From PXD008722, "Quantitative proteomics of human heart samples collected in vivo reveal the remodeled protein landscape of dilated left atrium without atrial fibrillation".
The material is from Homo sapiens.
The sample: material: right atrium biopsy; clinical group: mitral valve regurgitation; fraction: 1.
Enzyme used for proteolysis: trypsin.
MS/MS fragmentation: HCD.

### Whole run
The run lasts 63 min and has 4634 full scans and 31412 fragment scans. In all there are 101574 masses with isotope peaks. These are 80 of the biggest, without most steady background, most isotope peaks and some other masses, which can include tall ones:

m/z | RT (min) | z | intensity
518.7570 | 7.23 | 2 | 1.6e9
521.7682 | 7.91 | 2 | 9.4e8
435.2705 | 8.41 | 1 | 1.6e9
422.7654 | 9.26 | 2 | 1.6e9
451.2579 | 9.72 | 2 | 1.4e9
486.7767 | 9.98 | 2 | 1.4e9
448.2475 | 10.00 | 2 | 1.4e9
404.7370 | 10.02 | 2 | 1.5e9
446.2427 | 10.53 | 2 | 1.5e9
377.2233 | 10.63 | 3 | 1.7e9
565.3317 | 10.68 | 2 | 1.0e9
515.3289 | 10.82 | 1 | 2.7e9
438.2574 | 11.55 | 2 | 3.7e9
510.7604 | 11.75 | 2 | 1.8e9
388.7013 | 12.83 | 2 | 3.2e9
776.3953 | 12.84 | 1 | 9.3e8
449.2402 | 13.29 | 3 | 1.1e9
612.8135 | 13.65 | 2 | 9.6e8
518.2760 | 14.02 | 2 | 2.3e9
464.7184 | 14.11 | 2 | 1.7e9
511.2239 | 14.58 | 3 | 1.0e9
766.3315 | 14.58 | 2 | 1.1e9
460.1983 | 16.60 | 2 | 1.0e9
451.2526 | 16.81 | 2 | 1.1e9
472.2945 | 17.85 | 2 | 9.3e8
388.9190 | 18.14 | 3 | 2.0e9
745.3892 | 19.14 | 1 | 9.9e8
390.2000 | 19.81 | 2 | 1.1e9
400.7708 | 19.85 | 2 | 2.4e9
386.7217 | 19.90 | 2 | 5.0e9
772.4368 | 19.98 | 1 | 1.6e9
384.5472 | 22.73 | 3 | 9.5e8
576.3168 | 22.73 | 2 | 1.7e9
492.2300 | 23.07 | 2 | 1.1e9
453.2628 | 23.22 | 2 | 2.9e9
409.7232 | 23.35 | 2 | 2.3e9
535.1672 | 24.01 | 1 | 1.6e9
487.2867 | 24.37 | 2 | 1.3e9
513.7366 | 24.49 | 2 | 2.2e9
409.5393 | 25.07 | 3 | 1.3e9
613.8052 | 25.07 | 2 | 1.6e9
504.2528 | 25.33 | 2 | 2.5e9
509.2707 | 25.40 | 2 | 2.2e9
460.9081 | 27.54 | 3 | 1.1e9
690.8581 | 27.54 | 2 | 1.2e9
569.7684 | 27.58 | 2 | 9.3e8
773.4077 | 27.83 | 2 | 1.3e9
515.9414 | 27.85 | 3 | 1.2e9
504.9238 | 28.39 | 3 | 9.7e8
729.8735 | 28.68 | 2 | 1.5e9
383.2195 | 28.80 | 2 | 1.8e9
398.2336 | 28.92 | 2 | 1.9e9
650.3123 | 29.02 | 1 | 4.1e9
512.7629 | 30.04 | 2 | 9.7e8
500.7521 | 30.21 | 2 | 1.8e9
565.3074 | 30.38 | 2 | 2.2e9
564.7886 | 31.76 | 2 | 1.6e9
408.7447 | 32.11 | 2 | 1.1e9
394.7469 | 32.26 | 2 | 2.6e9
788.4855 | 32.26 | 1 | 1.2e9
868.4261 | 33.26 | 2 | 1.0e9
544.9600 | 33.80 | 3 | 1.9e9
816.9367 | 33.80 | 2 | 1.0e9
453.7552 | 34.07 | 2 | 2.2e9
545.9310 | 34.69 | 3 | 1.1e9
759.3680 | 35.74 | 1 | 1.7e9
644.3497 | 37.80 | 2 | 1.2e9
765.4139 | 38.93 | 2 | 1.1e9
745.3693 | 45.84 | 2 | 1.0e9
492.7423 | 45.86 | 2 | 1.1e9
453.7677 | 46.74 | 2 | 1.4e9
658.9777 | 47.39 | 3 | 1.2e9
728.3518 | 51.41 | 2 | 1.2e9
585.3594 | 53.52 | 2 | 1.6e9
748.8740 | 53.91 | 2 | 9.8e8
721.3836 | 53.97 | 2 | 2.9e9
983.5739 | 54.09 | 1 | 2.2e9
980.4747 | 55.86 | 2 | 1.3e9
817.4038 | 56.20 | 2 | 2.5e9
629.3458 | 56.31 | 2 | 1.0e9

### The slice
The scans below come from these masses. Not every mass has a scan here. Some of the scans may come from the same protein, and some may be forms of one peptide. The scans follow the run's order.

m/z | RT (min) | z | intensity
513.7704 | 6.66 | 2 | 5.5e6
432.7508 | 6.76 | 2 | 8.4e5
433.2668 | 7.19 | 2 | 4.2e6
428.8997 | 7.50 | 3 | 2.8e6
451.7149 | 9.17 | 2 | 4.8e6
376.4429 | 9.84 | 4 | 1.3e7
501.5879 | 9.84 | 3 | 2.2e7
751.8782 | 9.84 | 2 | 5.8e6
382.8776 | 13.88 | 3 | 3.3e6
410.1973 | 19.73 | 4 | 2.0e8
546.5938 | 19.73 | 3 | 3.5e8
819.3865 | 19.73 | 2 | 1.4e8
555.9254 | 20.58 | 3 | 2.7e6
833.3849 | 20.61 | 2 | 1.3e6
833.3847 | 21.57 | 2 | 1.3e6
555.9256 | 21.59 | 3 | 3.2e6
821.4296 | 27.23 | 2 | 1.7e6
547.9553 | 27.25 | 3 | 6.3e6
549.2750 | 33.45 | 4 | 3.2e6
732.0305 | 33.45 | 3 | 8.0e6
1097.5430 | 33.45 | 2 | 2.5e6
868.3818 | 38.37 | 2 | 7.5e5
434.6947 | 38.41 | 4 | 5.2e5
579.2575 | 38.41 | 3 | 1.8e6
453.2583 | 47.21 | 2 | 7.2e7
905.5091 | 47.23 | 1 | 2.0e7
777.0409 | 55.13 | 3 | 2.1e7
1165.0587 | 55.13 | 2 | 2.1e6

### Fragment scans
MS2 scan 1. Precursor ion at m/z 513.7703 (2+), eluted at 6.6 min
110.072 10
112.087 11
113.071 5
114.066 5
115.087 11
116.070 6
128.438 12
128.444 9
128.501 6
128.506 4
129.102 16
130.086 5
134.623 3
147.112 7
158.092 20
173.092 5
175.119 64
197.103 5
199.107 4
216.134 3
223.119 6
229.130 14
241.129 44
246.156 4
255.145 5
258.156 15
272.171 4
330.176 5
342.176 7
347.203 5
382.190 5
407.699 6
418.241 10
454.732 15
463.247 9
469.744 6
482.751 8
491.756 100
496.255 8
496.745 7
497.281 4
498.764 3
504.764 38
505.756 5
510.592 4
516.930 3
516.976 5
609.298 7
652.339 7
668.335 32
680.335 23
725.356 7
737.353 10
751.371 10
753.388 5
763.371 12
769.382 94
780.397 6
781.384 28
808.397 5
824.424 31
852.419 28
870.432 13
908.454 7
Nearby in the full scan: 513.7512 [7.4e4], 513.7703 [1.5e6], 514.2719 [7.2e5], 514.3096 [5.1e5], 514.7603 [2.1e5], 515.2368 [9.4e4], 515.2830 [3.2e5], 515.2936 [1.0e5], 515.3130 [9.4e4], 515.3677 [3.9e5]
ID: TRTYSATAR [very strong]
Source protein: Cold shock domain-containing protein C2 (CSDC2, Q9Y534)
Fragment annotation:
- 112.09: immonium R-NH3
- 158.09: y1-NH3
- 173.09: internal AT
- 175.12: y1
- 229.13: y2-NH3
- 241.13: b2-NH3
- 246.16: y2
- 258.16: b2
- 330.18: y3-NH3
- 342.18: b3-NH3
- 347.20: y3
- 382.19: b7-H2O++
- 418.24: y4
- 454.73: y8-NH3++
- 463.25: y8++
- 504.76: p-H2O++
- 609.30: b5
- 652.34: a6
- 668.34: y6
- 680.34: b6
- 751.37: y7-H2O
- 753.39: a7
- 763.37: b7-H2O
- 769.38: y7
- 781.38: b7
- 824.42: a8
- 852.42: b8
- 908.45: y8-NH3

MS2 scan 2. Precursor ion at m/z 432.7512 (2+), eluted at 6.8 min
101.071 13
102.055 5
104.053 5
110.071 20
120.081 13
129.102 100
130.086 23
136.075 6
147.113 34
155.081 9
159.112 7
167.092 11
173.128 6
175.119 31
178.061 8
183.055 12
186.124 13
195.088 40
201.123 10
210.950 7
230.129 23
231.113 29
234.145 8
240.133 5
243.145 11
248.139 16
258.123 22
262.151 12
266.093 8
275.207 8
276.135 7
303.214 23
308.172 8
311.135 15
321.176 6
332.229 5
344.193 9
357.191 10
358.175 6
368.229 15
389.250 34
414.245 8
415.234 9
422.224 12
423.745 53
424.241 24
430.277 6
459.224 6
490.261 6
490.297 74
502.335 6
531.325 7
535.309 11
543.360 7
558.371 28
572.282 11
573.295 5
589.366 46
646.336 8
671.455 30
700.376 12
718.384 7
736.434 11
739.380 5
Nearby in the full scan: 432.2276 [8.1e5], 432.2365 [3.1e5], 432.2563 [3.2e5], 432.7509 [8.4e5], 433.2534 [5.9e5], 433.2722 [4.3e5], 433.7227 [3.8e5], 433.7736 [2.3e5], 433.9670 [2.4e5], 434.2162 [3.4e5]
ID: QFVTGGKK [very strong]
Source protein: Vacuolar protein sorting-associated protein 41 homolog (VPS41, P49754)
Fragment annotation:
- 101.07: a1
- 120.08: immonium F
- 129.10: y1-H2O
- 130.09: y1-NH3
- 147.11: y1
- 173.13: internal VT-CO
- 186.12: internal GK
- 201.12: internal VT
- 243.15: internal GGK
- 248.14: a2
- 258.12: b2-H2O
- 275.21: y2
- 276.14: b2
- 332.23: y3
- 344.19: internal TGGK
- 357.19: b3-H2O
- 358.18: b3-NH3
- 389.25: y4
- 423.75: p-H2O++
- 424.24: p-NH3++
- 459.22: b4-NH3
- 490.30: y5
- 572.28: b6-H2O
- 589.37: y6
- 700.38: b7-H2O
- 718.38: b7
- 736.43: y7

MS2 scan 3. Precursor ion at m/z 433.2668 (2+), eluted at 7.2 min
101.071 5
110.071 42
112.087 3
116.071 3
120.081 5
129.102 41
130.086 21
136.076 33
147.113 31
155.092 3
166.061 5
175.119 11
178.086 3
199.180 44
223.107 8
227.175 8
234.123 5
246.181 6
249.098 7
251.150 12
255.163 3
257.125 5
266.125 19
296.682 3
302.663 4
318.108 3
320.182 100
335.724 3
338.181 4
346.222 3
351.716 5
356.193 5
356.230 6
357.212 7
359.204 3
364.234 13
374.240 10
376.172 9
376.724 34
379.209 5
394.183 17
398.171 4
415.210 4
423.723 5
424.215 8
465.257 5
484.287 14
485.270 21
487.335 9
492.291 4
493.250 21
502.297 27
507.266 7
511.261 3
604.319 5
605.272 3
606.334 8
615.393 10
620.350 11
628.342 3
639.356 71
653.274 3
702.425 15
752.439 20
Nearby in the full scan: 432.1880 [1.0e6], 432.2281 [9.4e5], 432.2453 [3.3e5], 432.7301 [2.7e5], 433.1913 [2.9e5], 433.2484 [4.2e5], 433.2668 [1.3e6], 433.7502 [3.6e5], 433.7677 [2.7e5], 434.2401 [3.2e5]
ID: ILHQQVK [very strong]
Source protein: Vam6/Vps39-like protein (VPS39, Q96JC1)
Fragment annotation:
- 101.07: immonium Q
- 110.07: immonium H
- 129.10: y1-H2O
- 130.09: y1-NH3
- 147.11: y1
- 199.18: a2
- 227.18: b2
- 246.18: y2
- 251.15: internal LH
- 257.13: internal QQ
- 266.13: internal HQ
- 320.18: y5++
- 346.22: b3-H2O
- 356.19: internal QQV
- 356.23: y3-H2O
- 357.21: y3-NH3
- 364.23: b3
- 374.24: y3
- 376.72: y6++
- 379.21: internal LHQ
- 394.18: internal HQQ
- 484.29: y4-H2O
- 485.27: y4-NH3
- 492.29: b4
- 493.25: internal HQQV
- 502.30: y4
- 507.27: internal LHQQ
- 620.35: b5
- 639.36: y5
- 752.44: y6

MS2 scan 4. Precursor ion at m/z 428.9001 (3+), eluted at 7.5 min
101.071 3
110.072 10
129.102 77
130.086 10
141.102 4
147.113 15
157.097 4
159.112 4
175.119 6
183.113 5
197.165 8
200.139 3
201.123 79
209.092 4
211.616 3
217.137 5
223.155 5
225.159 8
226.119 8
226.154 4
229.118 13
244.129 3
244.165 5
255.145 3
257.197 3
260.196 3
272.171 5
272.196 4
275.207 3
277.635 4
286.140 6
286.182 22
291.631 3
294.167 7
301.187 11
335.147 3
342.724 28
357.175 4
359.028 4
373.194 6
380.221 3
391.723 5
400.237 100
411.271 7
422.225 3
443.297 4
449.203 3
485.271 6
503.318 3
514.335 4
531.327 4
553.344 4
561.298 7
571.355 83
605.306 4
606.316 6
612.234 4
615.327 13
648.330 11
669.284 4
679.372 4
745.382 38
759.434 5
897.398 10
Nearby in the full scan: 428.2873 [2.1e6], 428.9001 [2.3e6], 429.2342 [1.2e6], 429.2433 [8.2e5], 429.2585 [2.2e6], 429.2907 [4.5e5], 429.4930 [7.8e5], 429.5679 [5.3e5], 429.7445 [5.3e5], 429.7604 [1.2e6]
ID: RHQC(+57.02)SIDLKK [strong]
Source protein: Protein DDI1 homolog 1 (DDI1, Q8WTU0) (or a close relative)
Fragment annotation:
- 101.07: immonium Q
- 110.07: immonium H
- 129.10: y1-H2O
- 130.09: y1-NH3
- 147.11: y1
- 211.62: b3++
- 257.20: y2-H2O
- 275.21: y2
- 291.63: b4++
- 294.17: b2
- 335.15: b5++
- 422.23: b3
- 449.20: b7++
- 503.32: y4
- 669.28: b5
- 897.40: b7

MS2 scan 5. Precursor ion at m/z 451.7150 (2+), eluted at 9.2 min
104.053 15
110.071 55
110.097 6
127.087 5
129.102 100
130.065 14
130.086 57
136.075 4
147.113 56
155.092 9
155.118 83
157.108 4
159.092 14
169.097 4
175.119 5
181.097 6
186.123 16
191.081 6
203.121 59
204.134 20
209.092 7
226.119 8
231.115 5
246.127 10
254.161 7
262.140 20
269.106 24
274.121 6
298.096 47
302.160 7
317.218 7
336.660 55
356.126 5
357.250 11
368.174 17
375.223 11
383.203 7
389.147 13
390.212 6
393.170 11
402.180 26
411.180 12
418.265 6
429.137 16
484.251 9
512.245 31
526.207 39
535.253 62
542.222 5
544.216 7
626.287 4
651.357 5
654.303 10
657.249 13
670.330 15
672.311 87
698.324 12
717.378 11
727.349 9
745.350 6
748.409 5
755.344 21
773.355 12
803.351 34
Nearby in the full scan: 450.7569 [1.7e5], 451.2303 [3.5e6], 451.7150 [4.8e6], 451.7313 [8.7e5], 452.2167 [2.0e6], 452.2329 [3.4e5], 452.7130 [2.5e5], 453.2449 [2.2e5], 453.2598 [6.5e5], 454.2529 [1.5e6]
ID: VMHC(+57.02)LDK [very strong]
Source protein: Cullin-3 (CUL3, Q13618)
Fragment annotation:
- 104.05: immonium M
- 110.07: immonium H
- 129.10: y1-H2O
- 130.09: y1-NH3
- 147.11: y1
- 203.12: a2
- 231.12: b2
- 246.13: internal C(+57.02)L-CO
- 262.14: y2
- 269.11: internal MH
- 274.12: internal C(+57.02)L
- 298.10: internal HC(+57.02)
- 336.66: y5++
- 368.17: b3
- 375.22: y3
- 389.15: internal C(+57.02)LD
- 393.17: y6-H2O++
- 402.18: y6++
- 411.18: internal HC(+57.02)L
- 429.14: internal MHC(+57.02)
- 526.21: internal HC(+57.02)LD
- 535.25: y4
- 542.22: internal MHC(+57.02)L
- 654.30: y5-H2O
- 672.31: y5
- 803.35: y6
Looks chimeric with: RPEEWGK (2+, m/z 451.23): y2 204.13, b2 254.16, b3 383.20, y3 390.21, b4 512.25, b5 698.32, y6 745.35, b6 755.34

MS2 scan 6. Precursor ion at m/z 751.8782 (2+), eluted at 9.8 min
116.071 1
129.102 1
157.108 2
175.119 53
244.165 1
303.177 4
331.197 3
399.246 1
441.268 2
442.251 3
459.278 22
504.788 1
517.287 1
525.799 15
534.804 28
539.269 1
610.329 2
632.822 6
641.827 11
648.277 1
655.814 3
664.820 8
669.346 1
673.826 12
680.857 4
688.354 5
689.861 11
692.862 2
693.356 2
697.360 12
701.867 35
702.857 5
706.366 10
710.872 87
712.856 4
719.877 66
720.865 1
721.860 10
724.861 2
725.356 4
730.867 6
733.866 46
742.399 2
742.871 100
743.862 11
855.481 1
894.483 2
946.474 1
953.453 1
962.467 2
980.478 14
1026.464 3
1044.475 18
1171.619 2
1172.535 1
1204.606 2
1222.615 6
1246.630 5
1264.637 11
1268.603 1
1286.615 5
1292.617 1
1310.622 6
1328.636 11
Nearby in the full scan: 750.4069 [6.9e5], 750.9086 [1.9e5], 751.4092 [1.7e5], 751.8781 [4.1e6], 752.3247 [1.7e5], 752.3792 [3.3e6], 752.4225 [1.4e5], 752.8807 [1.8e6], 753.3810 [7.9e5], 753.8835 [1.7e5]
ID: M(+15.99)TADGRLPADQRR [very strong]
Source protein: Mitochondrial 2-oxoglutarate/malate carrier protein (SLC25A11, Q02978)
Fragment annotation:
- 157.11: y1-H2O
- 175.12: y1
- 441.27: y3-H2O
- 442.25: y3-NH3
- 459.28: y3
- 525.80: y9-H2O++
- 534.80: y9++
- 648.28: b6
- 655.81: b12-H2O++
- 664.82: b12++
- 697.36: b7-CH4SO
- 719.88: p-CH4SO++
- 742.40: y6
- 742.87: p-H2O++
- 855.48: y7
- 980.48: b10-CH4SO
- 1026.46: b10-H2O
- 1044.48: b10
- 1172.54: b11
- 1264.64: b12-CH4SO
- 1310.62: b12-H2O
- 1328.64: b12

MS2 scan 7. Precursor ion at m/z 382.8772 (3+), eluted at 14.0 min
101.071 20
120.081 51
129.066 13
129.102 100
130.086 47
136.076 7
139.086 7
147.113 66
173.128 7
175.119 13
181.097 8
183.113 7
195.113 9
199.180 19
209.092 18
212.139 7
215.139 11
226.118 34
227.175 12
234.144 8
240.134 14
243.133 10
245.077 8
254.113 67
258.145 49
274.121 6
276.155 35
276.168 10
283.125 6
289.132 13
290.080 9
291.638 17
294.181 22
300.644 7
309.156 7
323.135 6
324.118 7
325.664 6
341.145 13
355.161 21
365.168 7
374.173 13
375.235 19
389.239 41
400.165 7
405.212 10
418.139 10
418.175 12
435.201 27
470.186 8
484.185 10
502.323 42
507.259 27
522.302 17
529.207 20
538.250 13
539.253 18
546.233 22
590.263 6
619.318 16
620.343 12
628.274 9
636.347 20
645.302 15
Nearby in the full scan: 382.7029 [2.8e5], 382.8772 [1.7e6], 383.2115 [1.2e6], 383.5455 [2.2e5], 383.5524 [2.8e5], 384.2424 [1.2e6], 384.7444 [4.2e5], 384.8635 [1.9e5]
ID: KC(+57.02)EQVLIEK [very strong]
Source protein: Cullin-1 (CUL1, Q13616)
Fragment annotation:
- 101.07: immonium Q
- 129.10: y1-H2O
- 130.09: y1-NH3
- 147.11: y1
- 258.15: y2-H2O
- 276.16: y2
- 289.13: b2
- 389.24: y3
- 400.17: b3-H2O
- 418.14: internal C(+57.02)EQ
- 418.18: b3
- 502.32: y4
- 529.21: b4-NH3
- 546.23: b4
- 628.27: b5-NH3
- 645.30: b5

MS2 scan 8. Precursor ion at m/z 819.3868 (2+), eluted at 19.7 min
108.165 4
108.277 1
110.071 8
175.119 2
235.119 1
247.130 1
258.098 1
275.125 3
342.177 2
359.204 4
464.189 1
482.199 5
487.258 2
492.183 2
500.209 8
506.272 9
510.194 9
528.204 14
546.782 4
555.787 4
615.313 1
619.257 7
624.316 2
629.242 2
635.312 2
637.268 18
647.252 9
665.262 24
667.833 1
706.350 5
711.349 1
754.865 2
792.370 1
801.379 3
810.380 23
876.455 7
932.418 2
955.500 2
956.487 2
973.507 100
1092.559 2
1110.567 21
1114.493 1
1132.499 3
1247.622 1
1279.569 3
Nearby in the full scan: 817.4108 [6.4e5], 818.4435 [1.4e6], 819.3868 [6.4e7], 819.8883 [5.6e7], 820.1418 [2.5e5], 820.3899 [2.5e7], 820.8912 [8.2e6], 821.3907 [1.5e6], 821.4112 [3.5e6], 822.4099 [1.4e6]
ID: ESSSHHPGIAEFPSR [very strong]
Source protein: Fibrinogen alpha chain (FGA, P02671)
Fragment annotation:
- 110.07: immonium H
- 175.12: y1
- 235.12: internal HP
- 247.13: internal HH-CO
- 275.13: internal HH
- 342.18: y3-NH3
- 359.20: y3
- 487.26: y9++
- 500.21: a5
- 506.27: y4
- 510.19: b5-H2O
- 528.20: b5
- 546.78: y10-H2O++
- 555.79: y10++
- 615.31: y11-H2O++
- 624.32: y11++
- 635.31: y5
- 637.27: a6
- 647.25: b6-H2O
- 665.26: b6
- 667.83: y12++
- 706.35: y6
- 711.35: y13++
- 754.87: y14++
- 810.38: p-H2O++
- 876.46: y8
- 932.42: b9
- 955.50: y9-H2O
- 956.49: y9-NH3
- 973.51: y9
- 1092.56: y10-H2O
- 1110.57: y10
- 1114.49: b11-H2O
- 1132.50: b11
- 1247.62: y11
- 1279.57: b12

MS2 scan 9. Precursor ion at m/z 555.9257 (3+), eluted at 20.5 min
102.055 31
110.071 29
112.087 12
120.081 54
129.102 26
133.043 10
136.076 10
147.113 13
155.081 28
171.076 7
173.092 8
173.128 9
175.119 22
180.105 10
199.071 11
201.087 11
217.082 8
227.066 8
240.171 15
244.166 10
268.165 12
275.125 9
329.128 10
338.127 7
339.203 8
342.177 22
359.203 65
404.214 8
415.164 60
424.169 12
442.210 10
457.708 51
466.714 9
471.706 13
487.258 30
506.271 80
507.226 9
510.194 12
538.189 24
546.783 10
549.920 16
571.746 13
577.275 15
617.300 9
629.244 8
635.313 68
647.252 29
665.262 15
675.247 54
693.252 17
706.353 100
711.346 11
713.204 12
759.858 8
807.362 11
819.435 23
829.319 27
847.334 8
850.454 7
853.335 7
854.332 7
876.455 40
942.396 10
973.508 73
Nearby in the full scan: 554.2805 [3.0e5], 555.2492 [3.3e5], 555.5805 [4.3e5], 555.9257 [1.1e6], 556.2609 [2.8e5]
ID: (+27.99)-ESSSHHPGIAEFPSR [very weak] / ES(+27.99)SSHHPGIAEFPSR [very weak] / ESS(+27.99)SHHPGIAEFPSR [very weak] / ESSS(+27.99)HHPGIAEFPSR [very weak]
Source protein: Fibrinogen alpha chain (FGA, P02671)
Fragment annotation for the leading candidate:
- 102.06: immonium E
- 110.07: immonium H
- 112.09: immonium R-NH3
- 120.08: immonium F
- 155.08: internal PG
- 173.09: internal AE-CO
- 175.12: y1
- 180.11: y3++
- 201.09: internal AE
- 217.08: a2
- 227.07: b2-H2O
- 268.17: internal PGI
- 275.13: internal HH
- 338.13: b6-H2O++
- 339.20: internal PGIA
- 342.18: y3-NH3
- 359.20: y3
- 415.16: b8-H2O++
- 424.17: b8++
- 471.71: b9-H2O++
- 487.26: y9++
- 506.27: y4
- 507.23: b10-H2O++
- 538.19: b5-H2O
- 546.78: y10-H2O++
- 549.92: p-H2O+++
- 571.75: b11-H2O++
- 617.30: y5-H2O
- 635.31: y5
- 665.26: a6
- 675.25: b6-H2O
- 693.25: b6
- 706.35: y6
- 711.35: y13++
- 819.44: y7
- 829.32: b8-H2O
- 847.33: b8
- 876.46: y8
- 942.40: b9-H2O
- 973.51: y9

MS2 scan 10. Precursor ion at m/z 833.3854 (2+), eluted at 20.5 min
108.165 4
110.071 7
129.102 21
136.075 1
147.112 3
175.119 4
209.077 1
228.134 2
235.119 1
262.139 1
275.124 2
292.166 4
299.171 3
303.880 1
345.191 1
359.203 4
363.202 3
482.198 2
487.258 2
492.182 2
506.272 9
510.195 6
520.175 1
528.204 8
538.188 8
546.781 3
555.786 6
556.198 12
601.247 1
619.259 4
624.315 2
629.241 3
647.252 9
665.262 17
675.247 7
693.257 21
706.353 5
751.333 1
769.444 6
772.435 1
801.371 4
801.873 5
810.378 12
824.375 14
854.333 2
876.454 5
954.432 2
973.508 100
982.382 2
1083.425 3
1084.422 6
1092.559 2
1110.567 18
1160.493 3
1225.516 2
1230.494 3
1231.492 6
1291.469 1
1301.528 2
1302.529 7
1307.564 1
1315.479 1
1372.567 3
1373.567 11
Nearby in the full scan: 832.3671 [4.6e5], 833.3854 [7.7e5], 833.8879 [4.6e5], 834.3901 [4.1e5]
ID: ES(+27.99)SSHHPGIAEFPSR [very weak] / ESS(+27.99)SHHPGIAEFPSR [very weak] / ESSS(+27.99)HHPGIAEFPSR [very weak] / (+27.99)-ESSSHHPGIAEFPSR [very weak]
Source protein: Fibrinogen alpha chain (FGA, P02671)
Fragment annotation for the leading candidate:
- 110.07: immonium H
- 175.12: y1
- 235.12: internal HP
- 275.12: internal HH
- 359.20: y3
- 487.26: y9++
- 506.27: y4
- 528.20: a5
- 538.19: b5-H2O
- 546.78: y10-H2O++
- 555.79: y10++
- 556.20: b5
- 624.32: y11++
- 665.26: a6
- 675.25: b6-H2O
- 693.26: b6
- 706.35: y6
- 824.38: p-H2O++
- 876.45: y8
- 973.51: y9
- 1092.56: y10-H2O
- 1110.57: y10
- 1160.49: b11
- 1307.56: b12

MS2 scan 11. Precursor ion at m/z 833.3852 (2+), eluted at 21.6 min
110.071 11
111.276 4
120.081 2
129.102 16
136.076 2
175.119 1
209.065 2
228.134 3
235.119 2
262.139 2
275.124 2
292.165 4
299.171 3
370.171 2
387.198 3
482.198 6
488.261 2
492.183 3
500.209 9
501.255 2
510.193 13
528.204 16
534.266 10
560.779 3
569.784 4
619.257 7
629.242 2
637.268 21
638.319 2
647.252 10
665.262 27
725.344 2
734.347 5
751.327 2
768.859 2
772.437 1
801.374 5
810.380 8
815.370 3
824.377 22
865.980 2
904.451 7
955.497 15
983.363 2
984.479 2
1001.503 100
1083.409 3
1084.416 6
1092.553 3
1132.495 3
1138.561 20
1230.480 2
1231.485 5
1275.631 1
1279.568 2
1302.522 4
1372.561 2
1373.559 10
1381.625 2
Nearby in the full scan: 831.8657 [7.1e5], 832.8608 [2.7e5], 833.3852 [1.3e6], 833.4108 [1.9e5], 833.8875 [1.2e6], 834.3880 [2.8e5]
Against scan 8, the neutral mass is about 28.00 Da heavier. Shared peaks include scan 8's b5, b6, b11, b12 and y1. Moved by the same mass: that scan's y3 to 387.20, y4 to 534.27, y6 to 734.35, y8 to 904.45, y9 to 1001.50.
ID: ESSSHHPGIAEFPS(+27.99)R [strong]
Source protein: Fibrinogen alpha chain (FGA, P02671)
Fragment annotation:
- 110.07: immonium H
- 120.08: immonium F
- 175.12: y1
- 235.12: internal HP
- 275.12: internal HH
- 370.17: y3-NH3
- 387.20: y3
- 500.21: a5
- 501.26: y9++
- 510.19: b5-H2O
- 528.20: b5
- 534.27: y4
- 560.78: y10-H2O++
- 569.78: y10++
- 637.27: a6
- 638.32: y11++
- 647.25: b6-H2O
- 665.26: b6
- 725.34: y13++
- 734.35: y6
- 768.86: y14++
- 824.38: p-H2O++
- 904.45: y8
- 984.48: y9-NH3
- 1001.50: y9
- 1132.50: b11
- 1138.56: y10
- 1275.63: y11
- 1279.57: b12

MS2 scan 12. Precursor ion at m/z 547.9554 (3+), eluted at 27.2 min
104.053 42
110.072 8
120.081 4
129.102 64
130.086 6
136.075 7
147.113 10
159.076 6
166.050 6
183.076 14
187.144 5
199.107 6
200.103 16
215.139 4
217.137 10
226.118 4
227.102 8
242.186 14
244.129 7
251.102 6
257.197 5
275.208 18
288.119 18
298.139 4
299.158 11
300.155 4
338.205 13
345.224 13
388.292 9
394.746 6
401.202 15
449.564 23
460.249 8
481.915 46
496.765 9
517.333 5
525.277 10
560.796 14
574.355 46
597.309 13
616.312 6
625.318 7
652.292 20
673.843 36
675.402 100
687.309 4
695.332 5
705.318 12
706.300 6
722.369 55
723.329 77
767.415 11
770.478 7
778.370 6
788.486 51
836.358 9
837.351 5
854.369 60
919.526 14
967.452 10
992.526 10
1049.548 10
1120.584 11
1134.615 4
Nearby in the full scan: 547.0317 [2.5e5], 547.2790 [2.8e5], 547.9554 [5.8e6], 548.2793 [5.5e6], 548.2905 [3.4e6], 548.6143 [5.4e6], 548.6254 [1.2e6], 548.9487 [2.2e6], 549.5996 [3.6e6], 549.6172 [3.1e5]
ID: KDYTSGAMLTGELKK [very strong]
Source protein: Tryptophan--tRNA ligase, cytoplasmic (WARS1, P23381)
Fragment annotation:
- 104.05: immonium M
- 129.10: y1-H2O
- 130.09: y1-NH3
- 136.08: immonium Y
- 147.11: y1
- 159.08: internal TG
- 187.14: internal LT-CO
- 215.14: internal LT
- 226.12: b2-H2O
- 227.10: b2-NH3
- 242.19: internal LK
- 244.13: b2
- 257.20: y2-H2O
- 275.21: y2
- 288.12: internal TGE
- 298.14: b5++
- 300.16: internal GEL
- 338.21: y6++
- 388.29: y3
- 394.75: y7++
- 401.20: internal LTGE
- 517.33: y4
- 574.36: y5
- 652.29: b6
- 675.40: y6
- 695.33: a7
- 705.32: b7-H2O
- 706.30: b7-NH3
- 723.33: b7
- 770.48: y7-H2O
- 788.49: y7
- 836.36: b8-H2O
- 854.37: b8
- 919.53: y8
- 967.45: b9
- 1134.62: y11
Looks chimeric with: AQPPEAGPQGLHDLGR (3+, m/z 548.28): b2 200.10, y3 345.22, y4 460.25, y5 597.31, y7 767.42, y9 992.53, y10 1049.55, y11 1120.58

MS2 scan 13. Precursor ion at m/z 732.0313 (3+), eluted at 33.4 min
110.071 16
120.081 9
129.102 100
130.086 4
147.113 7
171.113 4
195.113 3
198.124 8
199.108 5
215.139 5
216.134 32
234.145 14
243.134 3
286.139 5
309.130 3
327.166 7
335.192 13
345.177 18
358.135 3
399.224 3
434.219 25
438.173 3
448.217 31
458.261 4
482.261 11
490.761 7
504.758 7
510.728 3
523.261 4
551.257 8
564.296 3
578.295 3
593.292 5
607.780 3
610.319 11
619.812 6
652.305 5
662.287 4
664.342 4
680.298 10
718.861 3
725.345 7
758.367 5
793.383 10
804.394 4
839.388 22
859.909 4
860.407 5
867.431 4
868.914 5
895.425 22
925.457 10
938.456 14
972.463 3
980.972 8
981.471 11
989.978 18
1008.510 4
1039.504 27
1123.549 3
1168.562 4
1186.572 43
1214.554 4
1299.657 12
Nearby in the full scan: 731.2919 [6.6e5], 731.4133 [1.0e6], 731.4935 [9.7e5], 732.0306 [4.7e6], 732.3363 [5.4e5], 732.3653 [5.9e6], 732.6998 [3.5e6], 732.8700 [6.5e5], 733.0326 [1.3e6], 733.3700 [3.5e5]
ID: SKEIENGHIFTVNDQFTSK [very strong]
Source protein: Cullin-3 (CUL3, Q13618)
Fragment annotation:
- 110.07: immonium H
- 120.08: immonium F
- 129.10: y1-H2O
- 130.09: y1-NH3
- 147.11: y1
- 198.12: b2-H2O
- 199.11: b2-NH3
- 215.14: internal EI-CO
- 216.13: b2
- 234.15: y2
- 243.13: internal EI
- 309.13: internal NGH
- 327.17: b3-H2O
- 335.19: y3
- 345.18: b3
- 358.14: internal NDQ
- 438.17: internal ENGH
- 448.22: b8++
- 458.26: b4
- 482.26: y4
- 504.76: b9++
- 578.30: b10++
- 593.29: y5-NH3
- 610.32: y5
- 619.81: b11-H2O++
- 718.86: y12++
- 725.35: y6
- 758.37: b7
- 804.39: y14++
- 839.39: y7
- 859.91: y15-H2O++
- 860.41: y15-NH3++
- 867.43: a8
- 868.91: y15++
- 895.43: b8
- 925.46: y16++
- 938.46: y8
- 972.46: b17-NH3++
- 980.97: b17++
- 981.47: y17-NH3++
- 989.98: y17++
- 1008.51: b9
- 1039.50: y9
- 1168.56: y10-H2O
- 1186.57: y10
- 1299.66: y11

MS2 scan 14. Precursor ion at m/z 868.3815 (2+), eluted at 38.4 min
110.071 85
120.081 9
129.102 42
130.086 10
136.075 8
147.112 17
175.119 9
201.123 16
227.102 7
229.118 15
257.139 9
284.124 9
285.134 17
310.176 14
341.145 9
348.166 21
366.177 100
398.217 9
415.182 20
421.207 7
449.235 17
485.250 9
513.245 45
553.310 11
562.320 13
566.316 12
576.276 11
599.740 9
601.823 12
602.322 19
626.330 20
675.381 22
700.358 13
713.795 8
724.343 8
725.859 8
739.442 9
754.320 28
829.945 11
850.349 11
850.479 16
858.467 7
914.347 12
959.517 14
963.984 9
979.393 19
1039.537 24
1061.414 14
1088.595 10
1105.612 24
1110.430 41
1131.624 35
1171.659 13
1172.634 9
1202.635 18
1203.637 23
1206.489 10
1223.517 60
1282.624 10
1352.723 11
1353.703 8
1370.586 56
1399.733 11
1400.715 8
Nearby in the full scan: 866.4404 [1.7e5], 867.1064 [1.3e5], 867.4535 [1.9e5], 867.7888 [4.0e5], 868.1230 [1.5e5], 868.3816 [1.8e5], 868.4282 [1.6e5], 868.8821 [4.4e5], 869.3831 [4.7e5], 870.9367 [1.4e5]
ID: DLHFLMEC(+57.02)NHEYK [very strong]
Source protein: Sorting nexin-9 (SNX9, Q9Y5X1)
Fragment annotation:
- 110.07: immonium H
- 120.08: immonium F
- 129.10: y1-H2O
- 130.09: y1-NH3
- 136.08: immonium Y
- 147.11: y1
- 201.12: a2
- 229.12: b2
- 257.14: internal HF-CO
- 285.13: internal HF
- 310.18: y2
- 348.17: b3-H2O
- 366.18: b3
- 398.22: internal LHF
- 421.21: y3-H2O
- 485.25: a4
- 513.25: b4
- 576.28: y4
- 626.33: b5
- 713.80: b11++
- 754.32: y11++
- 850.35: y6
- 979.39: y7
- 1110.43: y8
- 1206.49: y9-NH3
- 1223.52: y9
- 1370.59: y10

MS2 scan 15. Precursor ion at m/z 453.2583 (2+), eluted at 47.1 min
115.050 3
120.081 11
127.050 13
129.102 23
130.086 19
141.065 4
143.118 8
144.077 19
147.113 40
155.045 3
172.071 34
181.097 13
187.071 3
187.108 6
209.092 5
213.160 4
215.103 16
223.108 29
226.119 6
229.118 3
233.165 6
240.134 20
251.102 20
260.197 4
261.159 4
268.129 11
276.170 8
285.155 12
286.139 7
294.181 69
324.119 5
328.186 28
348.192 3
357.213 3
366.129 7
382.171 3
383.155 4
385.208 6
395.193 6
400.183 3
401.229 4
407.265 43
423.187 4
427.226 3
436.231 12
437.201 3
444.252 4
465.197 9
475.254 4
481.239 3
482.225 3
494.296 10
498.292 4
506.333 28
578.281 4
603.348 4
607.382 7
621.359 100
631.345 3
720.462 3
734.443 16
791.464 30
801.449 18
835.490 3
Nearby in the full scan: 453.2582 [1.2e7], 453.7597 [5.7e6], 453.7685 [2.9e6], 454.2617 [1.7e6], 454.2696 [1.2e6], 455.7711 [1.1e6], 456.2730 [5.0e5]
ID: NGLDVLFK [very strong]
Source protein: Mitochondrial 2-oxoglutarate/malate carrier protein (SLC25A11, Q02978)
Fragment annotation:
- 120.08: immonium F
- 129.10: y1-H2O
- 130.09: y1-NH3
- 144.08: a2
- 147.11: y1
- 155.05: b2-NH3
- 172.07: b2
- 187.11: internal DV-CO
- 213.16: internal VL
- 215.10: internal DV
- 229.12: internal LD
- 233.17: internal LF-CO
- 261.16: internal LF
- 268.13: b3-NH3
- 276.17: y2-H2O
- 285.16: b3
- 286.14: internal GLD
- 294.18: y2
- 328.19: internal LDV
- 382.17: b4-H2O
- 383.16: b4-NH3
- 385.21: internal GLDV
- 400.18: b4
- 407.27: y3
- 444.25: p-H2O++
- 475.25: internal DVLF
- 481.24: b5-H2O
- 482.23: b5-NH3
- 506.33: y4
- 603.35: y5-H2O
- 621.36: y5
- 734.44: y6
- 791.46: y7
Looks chimeric with: ADLIAYLK (2+, m/z 453.77): b2 187.07, y2 260.20, y4 494.30, y5 607.38, y6 720.46, y7 835.49

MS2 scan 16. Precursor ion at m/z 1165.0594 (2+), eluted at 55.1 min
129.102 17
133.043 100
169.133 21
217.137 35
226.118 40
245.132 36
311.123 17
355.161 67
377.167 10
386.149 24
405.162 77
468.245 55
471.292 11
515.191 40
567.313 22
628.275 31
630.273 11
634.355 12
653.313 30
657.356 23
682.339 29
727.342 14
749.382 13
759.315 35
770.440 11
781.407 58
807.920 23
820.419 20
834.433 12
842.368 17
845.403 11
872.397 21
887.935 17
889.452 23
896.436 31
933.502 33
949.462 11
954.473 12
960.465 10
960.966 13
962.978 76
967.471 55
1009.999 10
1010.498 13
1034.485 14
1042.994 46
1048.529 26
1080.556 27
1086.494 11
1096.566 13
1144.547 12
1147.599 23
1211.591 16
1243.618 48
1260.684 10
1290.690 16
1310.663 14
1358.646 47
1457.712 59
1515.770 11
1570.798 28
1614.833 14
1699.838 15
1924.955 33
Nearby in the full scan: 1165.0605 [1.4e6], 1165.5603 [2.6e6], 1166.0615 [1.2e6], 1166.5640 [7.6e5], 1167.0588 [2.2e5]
ID: LMC(+57.02)PQEIVDYIADKKDVYE [very strong]
Source protein: Acyl carrier protein, mitochondrial (NDUFAB1, O14561)
Fragment annotation:
- 133.04: immonium C(cam)
- 217.14: a2
- 226.12: internal PQ
- 245.13: b2
- 311.12: y2
- 355.16: internal PQE
- 377.17: a3
- 386.15: internal C(+57.02)PQ
- 405.16: b3
- 468.25: internal PQEI
- 471.29: internal KKDV
- 515.19: internal C(+57.02)PQE
- 567.31: internal PQEIV
- 630.27: b5
- 653.31: y5
- 682.34: internal PQEIVD
- 759.32: b6
- 781.41: y6
- 872.40: b7
- 896.44: y7
- 949.46: y8-H2O
- 954.47: y16-NH3++
- 960.47: b16++
- 960.97: b16++ 13C
- 962.98: y16++
- 967.47: y8
- 1010.00: b17++
- 1010.50: b17++ 13C
- 1034.49: y17-NH3++
- 1042.99: y17++
- 1080.56: y9
- 1086.49: b9
- 1243.62: y10
- 1358.65: y11
- 1457.71: y12
- 1570.80: y13
- 1699.84: y14
- 1924.96: y16

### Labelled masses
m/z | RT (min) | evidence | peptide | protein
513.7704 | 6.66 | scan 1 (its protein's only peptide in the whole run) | TRTYSATAR | CSDC2 (rests on one peptide)
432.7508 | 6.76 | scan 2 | QFVTGGKK | VPS41
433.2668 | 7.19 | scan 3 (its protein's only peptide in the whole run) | ILHQQVK | VPS39 (rests on one peptide)
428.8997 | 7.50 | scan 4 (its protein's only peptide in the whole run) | RHQC(+57.02)SIDLKK | DDI1 (or a close relative) (rests on one peptide)
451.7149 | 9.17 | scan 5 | VMHC(+57.02)LDK | CUL3
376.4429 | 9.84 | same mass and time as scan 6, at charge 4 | M(+15.99)TADGRLPADQRR | SLC25A11
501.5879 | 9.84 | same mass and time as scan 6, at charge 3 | M(+15.99)TADGRLPADQRR | SLC25A11
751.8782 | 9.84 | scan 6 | M(+15.99)TADGRLPADQRR | SLC25A11
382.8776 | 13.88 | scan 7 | KC(+57.02)EQVLIEK | CUL1
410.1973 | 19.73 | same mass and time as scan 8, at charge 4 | ESSSHHPGIAEFPSR | FGA
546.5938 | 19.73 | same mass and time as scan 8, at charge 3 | ESSSHHPGIAEFPSR | FGA
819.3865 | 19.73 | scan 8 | ESSSHHPGIAEFPSR | FGA
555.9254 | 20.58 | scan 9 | (+27.99)-ESSSHHPGIAEFPSR (site uncertain) | FGA
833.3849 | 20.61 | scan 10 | ES(+27.99)SSHHPGIAEFPSR (site uncertain) | FGA
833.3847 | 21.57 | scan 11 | ESSSHHPGIAEFPS(+27.99)R | FGA
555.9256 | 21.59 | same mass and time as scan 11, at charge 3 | ESSSHHPGIAEFPS(+27.99)R | FGA
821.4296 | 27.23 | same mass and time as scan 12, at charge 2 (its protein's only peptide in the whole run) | KDYTSGAMLTGELKK | WARS1 (rests on one peptide)
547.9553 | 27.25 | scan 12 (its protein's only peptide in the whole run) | KDYTSGAMLTGELKK | WARS1 (rests on one peptide)
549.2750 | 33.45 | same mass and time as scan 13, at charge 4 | SKEIENGHIFTVNDQFTSK | CUL3
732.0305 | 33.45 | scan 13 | SKEIENGHIFTVNDQFTSK | CUL3
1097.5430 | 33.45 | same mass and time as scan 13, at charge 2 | SKEIENGHIFTVNDQFTSK | CUL3
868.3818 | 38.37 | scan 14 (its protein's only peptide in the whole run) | DLHFLMEC(+57.02)NHEYK | SNX9 (rests on one peptide)
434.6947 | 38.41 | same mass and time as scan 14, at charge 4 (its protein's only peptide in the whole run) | DLHFLMEC(+57.02)NHEYK | SNX9 (rests on one peptide)
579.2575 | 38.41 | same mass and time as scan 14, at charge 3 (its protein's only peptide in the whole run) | DLHFLMEC(+57.02)NHEYK | SNX9 (rests on one peptide)
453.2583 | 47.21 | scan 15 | NGLDVLFK | SLC25A11
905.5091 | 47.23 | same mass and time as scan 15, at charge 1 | NGLDVLFK | SLC25A11
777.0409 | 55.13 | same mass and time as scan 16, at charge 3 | LMC(+57.02)PQEIVDYIADKKDVYE | NDUFAB1
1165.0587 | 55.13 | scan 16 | LMC(+57.02)PQEIVDYIADKKDVYE | NDUFAB1

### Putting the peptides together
- Scans 5 and 13: 2 peptides of Cullin-3 (CUL3, Q13618). These scans cover residues 248-254 and 650-668 of its 768 residues.
- Scans 6 and 15: 2 peptides of Mitochondrial 2-oxoglutarate/malate carrier protein (SLC25A11, Q02978). These scans cover residues 147-159 and 261-268 of its 314 residues.